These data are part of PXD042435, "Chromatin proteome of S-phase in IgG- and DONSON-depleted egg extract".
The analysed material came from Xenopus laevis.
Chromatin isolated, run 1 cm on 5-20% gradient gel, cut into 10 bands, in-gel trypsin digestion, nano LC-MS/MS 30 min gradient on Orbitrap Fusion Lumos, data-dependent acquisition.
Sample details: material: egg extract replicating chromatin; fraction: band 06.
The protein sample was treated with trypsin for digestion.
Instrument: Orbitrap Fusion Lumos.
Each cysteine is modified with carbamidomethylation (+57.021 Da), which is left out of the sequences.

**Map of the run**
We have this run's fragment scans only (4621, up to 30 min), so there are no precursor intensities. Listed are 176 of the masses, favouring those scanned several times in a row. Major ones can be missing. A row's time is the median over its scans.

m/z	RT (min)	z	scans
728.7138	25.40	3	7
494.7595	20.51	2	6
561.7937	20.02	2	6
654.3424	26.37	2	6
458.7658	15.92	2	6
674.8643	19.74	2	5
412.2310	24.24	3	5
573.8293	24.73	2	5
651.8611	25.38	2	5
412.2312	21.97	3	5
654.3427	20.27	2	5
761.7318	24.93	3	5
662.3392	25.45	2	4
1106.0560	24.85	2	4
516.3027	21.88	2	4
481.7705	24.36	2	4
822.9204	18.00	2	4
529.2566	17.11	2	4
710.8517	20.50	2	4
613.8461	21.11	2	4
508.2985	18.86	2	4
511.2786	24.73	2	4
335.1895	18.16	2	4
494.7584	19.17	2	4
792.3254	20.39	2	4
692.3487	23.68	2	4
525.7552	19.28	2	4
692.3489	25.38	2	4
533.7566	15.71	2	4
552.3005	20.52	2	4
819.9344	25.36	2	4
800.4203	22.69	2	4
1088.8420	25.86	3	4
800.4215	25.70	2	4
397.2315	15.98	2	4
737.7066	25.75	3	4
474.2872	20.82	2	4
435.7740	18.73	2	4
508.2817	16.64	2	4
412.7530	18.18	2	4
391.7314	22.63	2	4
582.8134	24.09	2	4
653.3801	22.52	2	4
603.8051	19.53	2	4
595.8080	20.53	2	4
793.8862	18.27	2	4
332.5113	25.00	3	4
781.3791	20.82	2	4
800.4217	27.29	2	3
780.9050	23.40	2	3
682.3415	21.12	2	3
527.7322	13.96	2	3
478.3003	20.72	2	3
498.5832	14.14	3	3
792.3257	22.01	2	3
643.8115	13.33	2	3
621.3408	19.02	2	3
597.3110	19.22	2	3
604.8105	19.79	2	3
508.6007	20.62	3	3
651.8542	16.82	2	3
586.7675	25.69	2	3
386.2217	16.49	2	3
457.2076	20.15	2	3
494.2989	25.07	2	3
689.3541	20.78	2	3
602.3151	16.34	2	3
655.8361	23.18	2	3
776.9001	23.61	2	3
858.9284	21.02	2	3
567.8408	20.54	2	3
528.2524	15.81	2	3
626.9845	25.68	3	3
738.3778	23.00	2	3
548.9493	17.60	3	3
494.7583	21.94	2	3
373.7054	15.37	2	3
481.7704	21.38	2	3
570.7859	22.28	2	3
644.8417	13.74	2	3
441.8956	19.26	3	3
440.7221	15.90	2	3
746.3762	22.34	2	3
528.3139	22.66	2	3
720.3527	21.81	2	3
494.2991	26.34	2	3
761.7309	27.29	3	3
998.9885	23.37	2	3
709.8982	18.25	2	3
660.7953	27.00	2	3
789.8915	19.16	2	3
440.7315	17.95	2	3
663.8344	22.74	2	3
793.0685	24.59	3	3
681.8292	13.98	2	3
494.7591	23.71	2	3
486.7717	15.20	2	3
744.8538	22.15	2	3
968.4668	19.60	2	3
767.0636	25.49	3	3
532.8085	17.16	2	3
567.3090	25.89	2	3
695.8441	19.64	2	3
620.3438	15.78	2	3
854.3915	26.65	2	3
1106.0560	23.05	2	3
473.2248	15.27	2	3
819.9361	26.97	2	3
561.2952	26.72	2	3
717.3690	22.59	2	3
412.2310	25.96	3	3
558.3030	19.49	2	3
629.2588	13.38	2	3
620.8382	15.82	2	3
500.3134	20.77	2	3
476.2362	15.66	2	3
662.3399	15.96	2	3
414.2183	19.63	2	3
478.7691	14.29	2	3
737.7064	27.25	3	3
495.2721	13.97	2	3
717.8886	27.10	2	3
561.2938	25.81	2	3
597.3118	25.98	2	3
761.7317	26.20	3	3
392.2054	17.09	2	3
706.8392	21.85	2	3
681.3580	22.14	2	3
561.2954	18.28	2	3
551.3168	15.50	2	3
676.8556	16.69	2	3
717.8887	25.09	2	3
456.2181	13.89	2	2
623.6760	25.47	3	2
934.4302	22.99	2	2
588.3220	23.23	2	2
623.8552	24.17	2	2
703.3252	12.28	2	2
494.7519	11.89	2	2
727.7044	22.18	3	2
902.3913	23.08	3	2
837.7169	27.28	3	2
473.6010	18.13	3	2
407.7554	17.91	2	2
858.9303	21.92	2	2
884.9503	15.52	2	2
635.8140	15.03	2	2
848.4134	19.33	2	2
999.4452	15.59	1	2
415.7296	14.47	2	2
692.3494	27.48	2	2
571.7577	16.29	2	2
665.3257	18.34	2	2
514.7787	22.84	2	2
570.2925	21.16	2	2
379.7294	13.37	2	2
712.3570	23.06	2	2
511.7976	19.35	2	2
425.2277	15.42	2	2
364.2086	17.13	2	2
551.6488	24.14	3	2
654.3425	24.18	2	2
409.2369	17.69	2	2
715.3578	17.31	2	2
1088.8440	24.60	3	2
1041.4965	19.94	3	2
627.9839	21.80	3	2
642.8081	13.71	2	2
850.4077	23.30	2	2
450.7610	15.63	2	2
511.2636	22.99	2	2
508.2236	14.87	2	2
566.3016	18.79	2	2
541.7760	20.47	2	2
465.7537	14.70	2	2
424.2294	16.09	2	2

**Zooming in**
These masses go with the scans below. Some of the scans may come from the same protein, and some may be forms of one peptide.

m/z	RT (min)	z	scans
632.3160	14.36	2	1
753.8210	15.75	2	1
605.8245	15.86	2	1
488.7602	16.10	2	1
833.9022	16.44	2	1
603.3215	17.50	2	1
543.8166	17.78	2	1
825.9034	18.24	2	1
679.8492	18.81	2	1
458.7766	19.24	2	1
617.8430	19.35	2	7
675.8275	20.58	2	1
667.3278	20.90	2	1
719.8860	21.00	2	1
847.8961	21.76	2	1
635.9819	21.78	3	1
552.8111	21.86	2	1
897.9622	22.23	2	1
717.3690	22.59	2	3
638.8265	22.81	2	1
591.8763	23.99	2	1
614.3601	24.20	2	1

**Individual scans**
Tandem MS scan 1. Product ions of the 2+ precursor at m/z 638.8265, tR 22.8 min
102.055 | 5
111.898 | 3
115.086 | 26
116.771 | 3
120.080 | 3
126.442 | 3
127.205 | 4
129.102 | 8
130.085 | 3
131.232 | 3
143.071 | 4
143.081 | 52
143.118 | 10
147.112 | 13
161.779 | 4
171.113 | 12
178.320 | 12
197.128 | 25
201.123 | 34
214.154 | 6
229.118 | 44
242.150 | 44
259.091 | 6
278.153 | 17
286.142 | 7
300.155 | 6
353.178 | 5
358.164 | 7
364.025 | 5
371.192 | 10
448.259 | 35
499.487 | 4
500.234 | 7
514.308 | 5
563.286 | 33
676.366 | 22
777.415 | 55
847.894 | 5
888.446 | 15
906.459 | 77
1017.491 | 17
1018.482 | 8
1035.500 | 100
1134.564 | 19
Peak assignments:
y1 +K 147.112
y2 +M 278.153
y4 +GL 448.259
y5 +D 563.286
y6 +I 676.366
y7 +T 777.415
y8 +E 906.459
y9 +E 1035.500
y10 +V 1134.564
b2 +AA 143.081
b3 +V 242.150
b4 +E 371.192
b5 +E 500.234
y1-H2O 129.102
y1-NH3 130.085
y8-H2O 888.446
y9-H2O 1017.491
y9-NH3 1018.482
b4-H2O 353.178
a2 115.086
a3 214.154
int. AV-CO 143.118
int. AV 171.113
int. VE-CO 201.123
int. VE 229.118
int. EE 259.091
int. AVE 300.155
E immonium 102.055
Candidate: AAVEETIDGLMK
Match confidence: secure, 99%

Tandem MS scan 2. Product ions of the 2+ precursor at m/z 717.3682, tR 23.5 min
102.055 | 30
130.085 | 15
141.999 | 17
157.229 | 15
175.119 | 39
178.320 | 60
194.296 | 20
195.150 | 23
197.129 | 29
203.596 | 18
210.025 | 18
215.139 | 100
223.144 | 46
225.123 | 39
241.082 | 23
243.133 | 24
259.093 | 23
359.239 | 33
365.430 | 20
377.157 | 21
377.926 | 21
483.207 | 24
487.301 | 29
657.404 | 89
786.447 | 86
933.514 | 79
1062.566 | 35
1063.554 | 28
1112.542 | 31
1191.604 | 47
Peak assignments:
y1 +R 175.119
y3 +AL 359.239
y4 +Q 487.301
y6 +GL 657.404
y7 +E 786.447
y8 +F 933.514
y9 +E 1062.566
y10 +E 1191.604
b2 +EI 243.133
b2-H2O 225.123
b4-H2O 483.207
a1 102.055
a2 215.139
int. EE-H2O 241.082
int. EE 259.093
Candidate: EIEEFEGLQALR
Match confidence: secure, 99%

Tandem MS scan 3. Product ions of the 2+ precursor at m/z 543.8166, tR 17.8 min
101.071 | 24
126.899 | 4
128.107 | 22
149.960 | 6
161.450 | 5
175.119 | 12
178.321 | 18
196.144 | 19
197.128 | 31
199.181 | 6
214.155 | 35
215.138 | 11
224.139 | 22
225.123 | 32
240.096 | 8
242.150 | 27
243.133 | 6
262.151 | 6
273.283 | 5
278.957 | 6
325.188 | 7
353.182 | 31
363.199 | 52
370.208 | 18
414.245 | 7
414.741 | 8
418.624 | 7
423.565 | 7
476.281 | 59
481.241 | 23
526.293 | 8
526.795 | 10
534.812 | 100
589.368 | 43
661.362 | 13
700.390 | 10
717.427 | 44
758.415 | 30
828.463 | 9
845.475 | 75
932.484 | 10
Peak assignments:
y1 +R 175.119
y2 +S 262.151
y3 +T 363.199
y4 +I 476.281
y5 +I 589.368
y6 +Q 717.427
y7 +Q 845.475
b2 +QL 242.150
b3 +Q 370.208
y6-NH3 700.390
y7-NH3 828.463
y7-H2O^2 414.245
b2-H2O 224.139
b2-NH3 225.123
b3-NH3 353.182
b4-NH3 481.241
a1 101.071
a2 214.155
p-H2O^2 534.812
int. IT-H2O 197.128
int. IT 215.138
Candidate: QLQQIITSR
Match confidence: secure, 99%

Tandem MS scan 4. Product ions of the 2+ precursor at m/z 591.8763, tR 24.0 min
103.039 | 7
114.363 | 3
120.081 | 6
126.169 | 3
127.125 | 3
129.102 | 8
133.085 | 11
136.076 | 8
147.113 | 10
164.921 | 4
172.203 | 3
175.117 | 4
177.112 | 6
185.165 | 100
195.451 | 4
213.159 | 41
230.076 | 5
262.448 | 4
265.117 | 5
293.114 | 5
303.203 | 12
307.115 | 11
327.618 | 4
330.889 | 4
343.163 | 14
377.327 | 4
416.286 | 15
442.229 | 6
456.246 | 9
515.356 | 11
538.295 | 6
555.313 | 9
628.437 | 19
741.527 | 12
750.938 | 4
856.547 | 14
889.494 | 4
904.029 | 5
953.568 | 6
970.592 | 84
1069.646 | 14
Peak assignments:
y1 +K 147.113
y3 +GV 303.203
y4 +I 416.286
y5 +V 515.356
y6 +L 628.437
y7 +L 741.527
y8 +D 856.547
y9 +N 970.592
b2 +IV 213.159
b4 +ND 442.229
b5 +L 555.313
y1-H2O 129.102
y9-NH3 953.568
a2 185.165
int. ND 230.076
int. NDL 343.163
int. NDLL 456.246
Candidate: IVNDLLVIGVK
Match confidence: secure, 99%

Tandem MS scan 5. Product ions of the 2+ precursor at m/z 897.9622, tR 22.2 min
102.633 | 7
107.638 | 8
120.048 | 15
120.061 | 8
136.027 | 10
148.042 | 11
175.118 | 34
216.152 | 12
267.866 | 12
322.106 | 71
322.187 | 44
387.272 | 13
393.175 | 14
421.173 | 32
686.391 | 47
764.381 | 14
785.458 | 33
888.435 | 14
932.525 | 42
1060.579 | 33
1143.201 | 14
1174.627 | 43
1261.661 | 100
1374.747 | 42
Peak assignments:
y1 +R 175.118
y3 +VI 387.272
y6 +GNQ 686.391
y7 +V 785.458
y8 +F 932.525
y9 +Q 1060.579
y10 +N 1174.627
y11 +S 1261.661
y12 +L 1374.747
b3 +SSM(ox) 322.106
b4 +V 421.173
Candidate: SSM(ox)VLSNQFVGNQVIR
Match confidence: secure, 99%

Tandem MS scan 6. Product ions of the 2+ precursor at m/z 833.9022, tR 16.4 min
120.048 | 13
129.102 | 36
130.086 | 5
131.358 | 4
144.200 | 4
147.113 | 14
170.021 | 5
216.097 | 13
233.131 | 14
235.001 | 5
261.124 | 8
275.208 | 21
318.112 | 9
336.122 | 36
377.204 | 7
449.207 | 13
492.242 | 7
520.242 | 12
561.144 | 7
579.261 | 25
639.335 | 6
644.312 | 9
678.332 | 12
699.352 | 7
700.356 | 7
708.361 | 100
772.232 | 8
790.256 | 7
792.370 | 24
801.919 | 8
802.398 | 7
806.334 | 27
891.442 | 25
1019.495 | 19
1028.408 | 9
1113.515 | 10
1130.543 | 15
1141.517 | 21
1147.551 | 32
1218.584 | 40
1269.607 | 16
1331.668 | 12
Peak assignments:
y1 +K 147.113
y3 +TE 377.204
y5 +SD 579.261
y6 +V 678.332
y7 +N 792.370
y8 +V 891.442
y9 +Q 1019.495
y10 +Q 1147.551
y11 +A 1218.584
y12 +I 1331.668
b3 +STM(ox) 336.122
b4 +I 449.207
b5 +A 520.242
y1-H2O 129.102
y1-NH3 130.086
y10-NH3 1130.543
b3-H2O 318.112
int. M(ox)I-CO 233.131
int. M(ox)I 261.124
Candidate: STM(ox)IAQQVNVSDTEK
Match confidence: secure, 99%

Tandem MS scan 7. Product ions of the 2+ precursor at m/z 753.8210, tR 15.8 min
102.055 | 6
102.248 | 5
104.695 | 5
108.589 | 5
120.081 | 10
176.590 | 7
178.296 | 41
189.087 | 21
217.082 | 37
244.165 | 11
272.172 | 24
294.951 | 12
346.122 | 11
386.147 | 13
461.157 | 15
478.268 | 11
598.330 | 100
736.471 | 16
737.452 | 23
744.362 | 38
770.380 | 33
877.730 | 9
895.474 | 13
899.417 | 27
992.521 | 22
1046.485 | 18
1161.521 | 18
Peak assignments:
y2 +PR 272.172
y5 +PQT 598.330
y7 +GD 770.380
y8 +E 899.417
y9 +F 1046.485
y10 +D 1161.521
b2 +SE 217.082
b3 +E 346.122
b4 +D 461.157
a2 189.087
E immonium 102.055
F immonium 120.081
Candidate: SEEDFEGDPQTPR
Match confidence: secure, 99%

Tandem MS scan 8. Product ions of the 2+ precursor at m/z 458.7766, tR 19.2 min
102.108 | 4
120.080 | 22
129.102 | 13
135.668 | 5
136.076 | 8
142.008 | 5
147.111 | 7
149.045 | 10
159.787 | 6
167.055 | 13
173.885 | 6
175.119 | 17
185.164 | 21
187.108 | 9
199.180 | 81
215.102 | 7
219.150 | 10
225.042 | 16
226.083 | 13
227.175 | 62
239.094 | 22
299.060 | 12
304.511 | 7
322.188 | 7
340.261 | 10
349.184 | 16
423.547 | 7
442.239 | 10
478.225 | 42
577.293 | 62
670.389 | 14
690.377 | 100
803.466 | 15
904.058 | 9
Peak assignments:
y1 +R 175.119
y3 +SS 349.184
y4 +E 478.225
y5 +V 577.293
y6 +L 690.377
y7 +L 803.466
b2 +LL 227.175
b3 +L 340.261
a2 199.180
Candidate: LLLVESSR
Match confidence: secure, 99%

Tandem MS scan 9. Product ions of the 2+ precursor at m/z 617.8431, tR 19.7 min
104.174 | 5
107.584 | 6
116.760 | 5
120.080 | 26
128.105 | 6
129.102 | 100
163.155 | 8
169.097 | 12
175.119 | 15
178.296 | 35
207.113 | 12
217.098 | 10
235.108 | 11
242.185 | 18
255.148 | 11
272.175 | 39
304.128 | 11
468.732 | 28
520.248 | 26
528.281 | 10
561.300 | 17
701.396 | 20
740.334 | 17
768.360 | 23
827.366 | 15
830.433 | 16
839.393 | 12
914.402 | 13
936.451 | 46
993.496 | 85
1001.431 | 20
Peak assignments: -
Candidate: none found
Part of the spectrum fits: FSSSSGYGGGSSR [z=2] - y1 175.119, b2 235.108, y6 520.248, y8 740.334, y9 827.366, y10 914.402, y11 1001.431

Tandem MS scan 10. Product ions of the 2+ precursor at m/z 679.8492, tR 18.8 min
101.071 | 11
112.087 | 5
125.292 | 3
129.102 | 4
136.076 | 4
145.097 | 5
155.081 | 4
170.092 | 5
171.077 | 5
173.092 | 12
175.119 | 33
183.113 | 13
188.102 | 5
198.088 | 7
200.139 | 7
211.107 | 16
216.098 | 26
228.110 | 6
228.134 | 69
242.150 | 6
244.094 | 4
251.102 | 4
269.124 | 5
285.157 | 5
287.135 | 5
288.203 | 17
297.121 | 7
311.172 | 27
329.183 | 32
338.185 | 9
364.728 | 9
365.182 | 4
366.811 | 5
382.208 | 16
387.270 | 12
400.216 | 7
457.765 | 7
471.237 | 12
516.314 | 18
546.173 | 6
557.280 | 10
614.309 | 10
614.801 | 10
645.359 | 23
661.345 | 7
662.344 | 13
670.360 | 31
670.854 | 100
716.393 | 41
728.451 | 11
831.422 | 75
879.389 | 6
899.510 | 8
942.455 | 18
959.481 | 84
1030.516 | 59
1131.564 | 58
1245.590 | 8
Peak assignments:
y1 +R 175.119
y2 +I 288.203
y3 +V 387.270
y4 +E 516.314
y5 +E 645.359
y6 +A 716.393
y7 +D 831.422
y8 +Q 959.481
y9 +A 1030.516
y10 +T 1131.564
b2 +LN 228.134
b3 +T 329.183
b4 +A 400.216
y8-NH3 942.455
y8-H2O^2 471.237
y10-H2O^2 557.280
b2-NH3 211.107
b3-H2O 311.172
b4-H2O 382.208
a2 200.139
int. TA-CO 145.097
int. TA-H2O 155.081
int. TA 173.092
int. NT-CO 188.102
int. NT-H2O 198.088
int. NT 216.098
int. QD 244.094
int. NTA-H2O 269.124
int. NTA 287.135
Q immonium 101.071
R-NH3 immonium 112.087
Candidate: LNTAQDAEEVIR
Match confidence: secure, 99%

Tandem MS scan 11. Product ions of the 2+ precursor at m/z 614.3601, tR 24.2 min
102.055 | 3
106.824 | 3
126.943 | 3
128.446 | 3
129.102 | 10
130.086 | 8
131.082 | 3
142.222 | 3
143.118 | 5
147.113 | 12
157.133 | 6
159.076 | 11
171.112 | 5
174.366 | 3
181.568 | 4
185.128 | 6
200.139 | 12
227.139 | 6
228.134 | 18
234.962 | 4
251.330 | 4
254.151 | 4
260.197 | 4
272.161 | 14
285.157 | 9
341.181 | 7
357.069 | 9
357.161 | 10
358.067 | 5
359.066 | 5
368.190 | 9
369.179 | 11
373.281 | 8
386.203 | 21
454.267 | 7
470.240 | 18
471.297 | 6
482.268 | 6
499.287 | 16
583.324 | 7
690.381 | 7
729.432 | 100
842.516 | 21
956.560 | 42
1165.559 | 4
Peak assignments:
y1 +K 147.113
y2 +L 260.197
y3 +L 373.281
y6 +PCV 729.432
y7 +L 842.516
y8 +N 956.560
b2 +TG 159.076
b3 +I 272.161
b4 +N 386.203
b5 +L 499.287
y1-H2O 129.102
y1-NH3 130.086
b3-H2O 254.151
b4-H2O 368.190
b4-NH3 369.179
a2 131.082
int. GI-CO 143.118
int. GI 171.112
int. IN-CO 200.139
int. IN 228.134
int. GIN 285.157
int. PCV 357.161
int. LPCV 470.240
int. PCVLL 583.324
Candidate: TGINLPCVLLK
Match confidence: secure, 99%

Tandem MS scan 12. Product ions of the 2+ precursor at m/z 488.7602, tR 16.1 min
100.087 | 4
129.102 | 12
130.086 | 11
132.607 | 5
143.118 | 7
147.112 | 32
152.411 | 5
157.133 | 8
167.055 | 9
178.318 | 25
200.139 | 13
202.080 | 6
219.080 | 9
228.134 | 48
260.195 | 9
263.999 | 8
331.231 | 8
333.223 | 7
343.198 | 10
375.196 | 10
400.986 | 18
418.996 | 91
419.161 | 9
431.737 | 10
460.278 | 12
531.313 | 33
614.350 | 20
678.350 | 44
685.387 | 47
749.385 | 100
Peak assignments:
y1 +K 147.112
y2 +L 260.195
y3 +A 331.231
y4 +E 460.278
y5 +A 531.313
y6 +M(ox) 678.350
y7 +A 749.385
y7^2 375.196
y8^2 +I 431.737
b3 +GGI 228.134
y1-H2O 129.102
y1-NH3 130.086
y6-CH4SO 614.350
y7-CH4SO 685.387
y7-CH4SO^2 343.198
a3 200.139
int. AM(ox) 219.080
int. AM(ox)AE 419.161
Candidate: GGIAM(ox)AEALK
Match confidence: secure, 99%

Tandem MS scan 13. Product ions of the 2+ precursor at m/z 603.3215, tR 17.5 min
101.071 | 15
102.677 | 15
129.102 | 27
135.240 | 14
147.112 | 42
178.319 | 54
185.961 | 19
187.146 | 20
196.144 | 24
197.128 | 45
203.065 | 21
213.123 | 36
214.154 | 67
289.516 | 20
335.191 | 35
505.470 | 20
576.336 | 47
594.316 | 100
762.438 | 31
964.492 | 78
Peak assignments:
y1 +K 147.112
y3 +ST 335.191
y5 +LQ 576.336
y7 +SV 762.438
y9 +SD 964.492
y1-H2O 129.102
a1 101.071
a2 214.154
p-H2O^2 594.316
int. SD 203.065
Candidate: QLSDSVLQSTK
Match confidence: secure, 99%

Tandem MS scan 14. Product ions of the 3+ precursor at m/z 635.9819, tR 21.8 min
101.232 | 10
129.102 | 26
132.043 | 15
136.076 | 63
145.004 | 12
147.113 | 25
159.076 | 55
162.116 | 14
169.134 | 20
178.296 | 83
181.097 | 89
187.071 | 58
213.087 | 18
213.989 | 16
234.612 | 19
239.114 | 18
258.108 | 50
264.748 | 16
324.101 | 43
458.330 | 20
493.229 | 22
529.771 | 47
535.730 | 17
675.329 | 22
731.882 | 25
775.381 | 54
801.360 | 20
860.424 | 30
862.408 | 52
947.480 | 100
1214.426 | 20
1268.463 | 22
Peak assignments:
y1 +K 147.113
y12^2 675.329
y14^2 +SL 775.381
y16^2 +AV 860.424
b2 +DA 187.071
b3 +A 258.108
y1-H2O 129.102
a2 159.076
Candidate: DAAVSLAESVEDKSDLEK
Match confidence: probable, 90%

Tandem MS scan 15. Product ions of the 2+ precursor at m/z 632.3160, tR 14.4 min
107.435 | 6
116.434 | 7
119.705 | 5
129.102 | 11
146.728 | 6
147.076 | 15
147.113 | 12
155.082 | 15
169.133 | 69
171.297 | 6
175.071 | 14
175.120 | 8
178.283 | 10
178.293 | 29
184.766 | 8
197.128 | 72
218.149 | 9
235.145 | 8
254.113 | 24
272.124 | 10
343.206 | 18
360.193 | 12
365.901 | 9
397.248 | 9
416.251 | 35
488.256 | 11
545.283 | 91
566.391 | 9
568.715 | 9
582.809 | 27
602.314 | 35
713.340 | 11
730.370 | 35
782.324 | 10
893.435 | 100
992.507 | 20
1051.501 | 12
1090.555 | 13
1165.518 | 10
Peak assignments:
y1 +K 147.113
y2 +A 218.149
y4 +PT 416.251
y5 +E 545.283
y6 +G 602.314
y7 +Q 730.370
y8 +Y 893.435
y9 +V 992.507
b2 +SS 175.071
b3 +P 272.124
y1-H2O 129.102
y7-NH3 713.340
b3-H2O 254.113
a2 147.076
int. PV-CO 169.133
int. PV 197.128
int. PVY 360.193
Candidate: SSPVYQGEPTAK
Match confidence: secure, 99%

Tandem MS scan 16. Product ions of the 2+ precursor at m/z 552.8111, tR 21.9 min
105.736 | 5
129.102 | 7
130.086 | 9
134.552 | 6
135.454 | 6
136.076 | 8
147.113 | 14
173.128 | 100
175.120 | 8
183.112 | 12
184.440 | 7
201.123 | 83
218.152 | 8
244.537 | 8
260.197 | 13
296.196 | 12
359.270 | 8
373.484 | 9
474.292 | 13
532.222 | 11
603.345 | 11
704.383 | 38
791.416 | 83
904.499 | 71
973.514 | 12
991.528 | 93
Peak assignments:
y1 +K 147.113
y2 +L 260.197
y3 +V 359.270
y4 +D 474.292
y6 +TE 704.383
y7 +S 791.416
y8 +L 904.499
y9 +S 991.528
b2 +IS 201.123
y1-H2O 129.102
y1-NH3 130.086
y9-H2O 973.514
b2-H2O 183.112
b3-H2O 296.196
a2 173.128
Candidate: ISLSTEDVLK
Match confidence: secure, 99%

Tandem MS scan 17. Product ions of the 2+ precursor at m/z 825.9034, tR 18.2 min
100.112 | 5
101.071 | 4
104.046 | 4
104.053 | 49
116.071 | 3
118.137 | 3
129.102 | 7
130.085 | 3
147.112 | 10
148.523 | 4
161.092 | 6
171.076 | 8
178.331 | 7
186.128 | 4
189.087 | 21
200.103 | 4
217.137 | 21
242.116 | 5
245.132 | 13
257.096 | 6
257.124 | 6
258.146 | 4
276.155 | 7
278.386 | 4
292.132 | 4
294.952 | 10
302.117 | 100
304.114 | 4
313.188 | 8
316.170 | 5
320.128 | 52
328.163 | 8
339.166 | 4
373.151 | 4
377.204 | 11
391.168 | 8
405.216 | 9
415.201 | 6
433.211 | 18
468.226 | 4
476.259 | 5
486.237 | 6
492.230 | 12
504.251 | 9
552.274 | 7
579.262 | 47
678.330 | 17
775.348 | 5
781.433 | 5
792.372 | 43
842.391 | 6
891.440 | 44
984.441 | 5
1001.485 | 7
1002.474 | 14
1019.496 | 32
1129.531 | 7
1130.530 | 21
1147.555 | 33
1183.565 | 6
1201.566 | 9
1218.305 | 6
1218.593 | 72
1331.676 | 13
Compared with scan 6, this peptide measures about 16.00 Da lighter. Shared peaks include that scan's y5, y6, y7, y8, y9, y10, y11 and y12. Moved by the same mass: scan 6's b3 to 320.128, b4 to 433.211, b5 to 504.251.
Peak assignments:
y1 +K 147.112
y2 +E 276.155
y3 +T 377.204
y4 +D 492.230
y5 +S 579.262
y6 +V 678.330
y7 +N 792.372
y8 +V 891.440
y9 +Q 1019.496
y10 +Q 1147.555
y11 +A 1218.593
y12 +I 1331.676
b2 +ST 189.087
b3 +M 320.128
b4 +I 433.211
b5 +A 504.251
y1-H2O 129.102
y1-NH3 130.085
y2-H2O 258.146
y7-NH3 775.348
y9-H2O 1001.485
y9-NH3 1002.474
y10-NH3 1130.530
y11-NH3 1201.566
b2-H2O 171.076
b3-H2O 302.117
b4-H2O 415.201
b5-H2O 486.237
a2 161.092
a3 292.132
a4 405.216
int. AQ 200.103
int. MI-CO 217.137
int. MI 245.132
int. QQ 257.124
int. SDT 304.114
int. IAQ 313.188
int. MIA 316.170
int. AQQ 328.163
Q immonium 101.071
M immonium 104.053
Candidate: STMIAQQVNVSDTEK
Match confidence: secure, 99%

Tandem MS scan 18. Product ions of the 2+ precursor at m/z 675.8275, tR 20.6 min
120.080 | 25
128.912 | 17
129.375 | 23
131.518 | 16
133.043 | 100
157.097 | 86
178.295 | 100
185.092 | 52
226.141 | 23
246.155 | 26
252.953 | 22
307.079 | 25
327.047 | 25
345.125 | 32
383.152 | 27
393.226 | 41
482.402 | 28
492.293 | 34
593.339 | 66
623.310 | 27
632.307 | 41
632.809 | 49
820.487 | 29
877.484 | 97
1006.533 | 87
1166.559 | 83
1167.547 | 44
Peak assignments:
y2 +AR 246.155
y3 +F 393.226
y4 +V 492.293
y5 +T 593.339
y8 +GNL 877.484
y9 +E 1006.533
y10 +C 1166.559
y11^2 +P 632.307
b2 +SP 185.092
b3 +C 345.125
y11-H2O^2 623.310
a2 157.097
F immonium 120.080
C(cam) immonium 133.043
y11^2 isotope 632.809
Candidate: SPCEGNLTVFAR
Match confidence: secure, 99%

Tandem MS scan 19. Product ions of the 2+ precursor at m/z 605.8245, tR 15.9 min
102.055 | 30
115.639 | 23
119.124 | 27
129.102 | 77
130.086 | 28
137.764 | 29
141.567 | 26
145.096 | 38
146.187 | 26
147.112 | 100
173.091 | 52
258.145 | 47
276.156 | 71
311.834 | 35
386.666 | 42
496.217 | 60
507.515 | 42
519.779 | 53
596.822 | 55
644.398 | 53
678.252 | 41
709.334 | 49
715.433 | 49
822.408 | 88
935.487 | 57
Peak assignments:
y1 +K 147.112
y2 +E 276.156
y6 644.398
y7 +A 715.433
y10^2 +ADH 519.779
b2 +AT 173.091
b5 +ADH 496.217
b8 +AAA 709.334
b9 +L 822.408
b10 +L 935.487
y1-H2O 129.102
y1-NH3 130.086
y2-H2O 258.145
a2 145.096
p-H2O^2 596.822
E immonium 102.055
Candidate: ATADHAAALLEK
Match confidence: secure, 99%

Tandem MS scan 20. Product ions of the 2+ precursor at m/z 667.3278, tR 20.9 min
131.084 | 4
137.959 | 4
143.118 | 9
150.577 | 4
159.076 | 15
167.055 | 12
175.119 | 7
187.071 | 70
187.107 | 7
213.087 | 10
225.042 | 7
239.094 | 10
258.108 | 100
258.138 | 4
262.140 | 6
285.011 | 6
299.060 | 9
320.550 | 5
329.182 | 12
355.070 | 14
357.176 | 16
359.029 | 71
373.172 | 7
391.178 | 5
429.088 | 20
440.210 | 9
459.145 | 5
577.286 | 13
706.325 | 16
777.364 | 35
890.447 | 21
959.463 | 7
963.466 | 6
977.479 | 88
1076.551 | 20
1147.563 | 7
Peak assignments:
y2 +DK 262.140
y3 +E 391.178
y5 +SV 577.286
y6 +E 706.325
y7 +A 777.364
y8 +L 890.447
y9 +S 977.479
y10 +V 1076.551
b2 +DA 187.071
b3 +A 258.108
b4 +V 357.176
y3-H2O 373.172
y9-H2O 959.463
a2 159.076
a4 329.182
int. VS 187.107
Candidate: DAAVSLAESVEDK
Match confidence: secure, 99%

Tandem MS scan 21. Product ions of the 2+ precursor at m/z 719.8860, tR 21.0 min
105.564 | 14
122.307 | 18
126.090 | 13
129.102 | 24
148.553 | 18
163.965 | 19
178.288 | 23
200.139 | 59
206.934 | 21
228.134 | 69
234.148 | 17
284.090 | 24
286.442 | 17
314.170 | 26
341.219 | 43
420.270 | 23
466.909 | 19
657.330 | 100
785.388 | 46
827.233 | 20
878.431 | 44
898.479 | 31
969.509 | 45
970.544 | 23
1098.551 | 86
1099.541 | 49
Peak assignments:
y5 657.330
y6 +Q 785.388
y7 +I 898.479
y8 +A 969.509
y9 +E 1098.551
b2 +NL 228.134
b3 +I 341.219
a2 200.139
int. IEA 314.170
Candidate: NLIEAIQPQEQR
Match confidence: secure, 99%

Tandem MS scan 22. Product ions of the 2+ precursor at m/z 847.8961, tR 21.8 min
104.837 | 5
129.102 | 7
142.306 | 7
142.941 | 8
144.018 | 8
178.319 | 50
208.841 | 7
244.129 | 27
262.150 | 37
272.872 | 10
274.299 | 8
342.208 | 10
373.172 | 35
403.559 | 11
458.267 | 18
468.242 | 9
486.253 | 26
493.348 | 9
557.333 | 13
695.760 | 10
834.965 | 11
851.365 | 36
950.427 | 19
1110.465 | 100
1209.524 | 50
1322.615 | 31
Peak assignments:
y2 +SR 262.150
y7 851.365
y8 +V 950.427
y9 +C 1110.465
y10 +V 1209.524
y11 +L 1322.615
b3 +SGV 244.129
b4 +E 373.172
b5 +L 486.253
b5-H2O 468.242
Candidate: SGVELVCVNCVTDSR
Match confidence: secure, 99%

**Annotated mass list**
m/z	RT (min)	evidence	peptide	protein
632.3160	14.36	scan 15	SSPVYQGEPTAK	Fanconi anemia group B protein (A0A1L8HCW5)
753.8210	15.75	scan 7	SEEDFEGDPQTPR	orc1.L
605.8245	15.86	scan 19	ATADHAAALLEK	orc1.L
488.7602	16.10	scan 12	GGIAM(ox)AEALK	rangap1.L
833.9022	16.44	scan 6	STM(ox)IAQQVNVSDTEK	rangap1.L
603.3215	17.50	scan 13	QLSDSVLQSTK	etaa1.L
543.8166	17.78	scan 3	QLQQIITSR	orc1.L
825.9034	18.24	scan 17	STMIAQQVNVSDTEK	rangap1.L
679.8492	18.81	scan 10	LNTAQDAEEVIR	rangap1.L
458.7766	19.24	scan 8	LLLVESSR	orc1.L
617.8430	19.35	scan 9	unlabelled	-
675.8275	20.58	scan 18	SPCEGNLTVFAR	Fanconi anemia group B protein (A0A1L8HCW5)
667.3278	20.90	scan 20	DAAVSLAESVEDK	rangap1.L
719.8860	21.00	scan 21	NLIEAIQPQEQR	etaa1.L
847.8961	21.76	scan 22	SGVELVCVNCVTDSR	Fanconi anemia group B protein (A0A1L8HCW5)
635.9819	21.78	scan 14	DAAVSLAESVEDKSDLEK	rangap1.L
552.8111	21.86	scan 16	ISLSTEDVLK	Fanconi anemia group B protein (A0A1L8HCW5)
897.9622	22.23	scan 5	SSM(ox)VLSNQFVGNQVIR	xrcc5.L
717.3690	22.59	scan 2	EIEEFEGLQALR	rangap1.L
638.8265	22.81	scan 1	AAVEETIDGLMK	rangap1.L
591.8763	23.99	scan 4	IVNDLLVIGVK	Fanconi anemia group B protein (A0A1L8HCW5)
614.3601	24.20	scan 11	TGINLPCVLLK	Fanconi anemia group B protein (A0A1L8HCW5)

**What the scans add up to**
- Scans 1, 2, 6, 10, 12, 14, 17 and 20: 7 peptides of Ran GTPase-activating protein 1 (rangap1.L, Q7ZY43). These scans cover residues 32-55, 252-261, 308-325, 451-465 and 485-496 of its 584 residues.
- Scans 3, 7, 8 and 19: 4 peptides of Origin recognition complex subunit 1 (orc1.L, P70049). These scans cover residues 391-403, 618-629, 711-719 and 856-863 of its 886 residues.
- Scans 4, 11, 15, 16, 18 and 22: 6 peptides of Fanconi anemia group B protein (LOC108707919, A0A1L8HCW5). These scans cover residues 70-95, 474-484, 530-541, 619-628 and 709-720 of its 858 residues.
- Scans 13 and 21: 2 peptides of ETAA1, ATR kinase activator L homeolog (etaa1.L, Q6DFK4). These scans cover residues 155-166 and 769-779 of its 820 residues.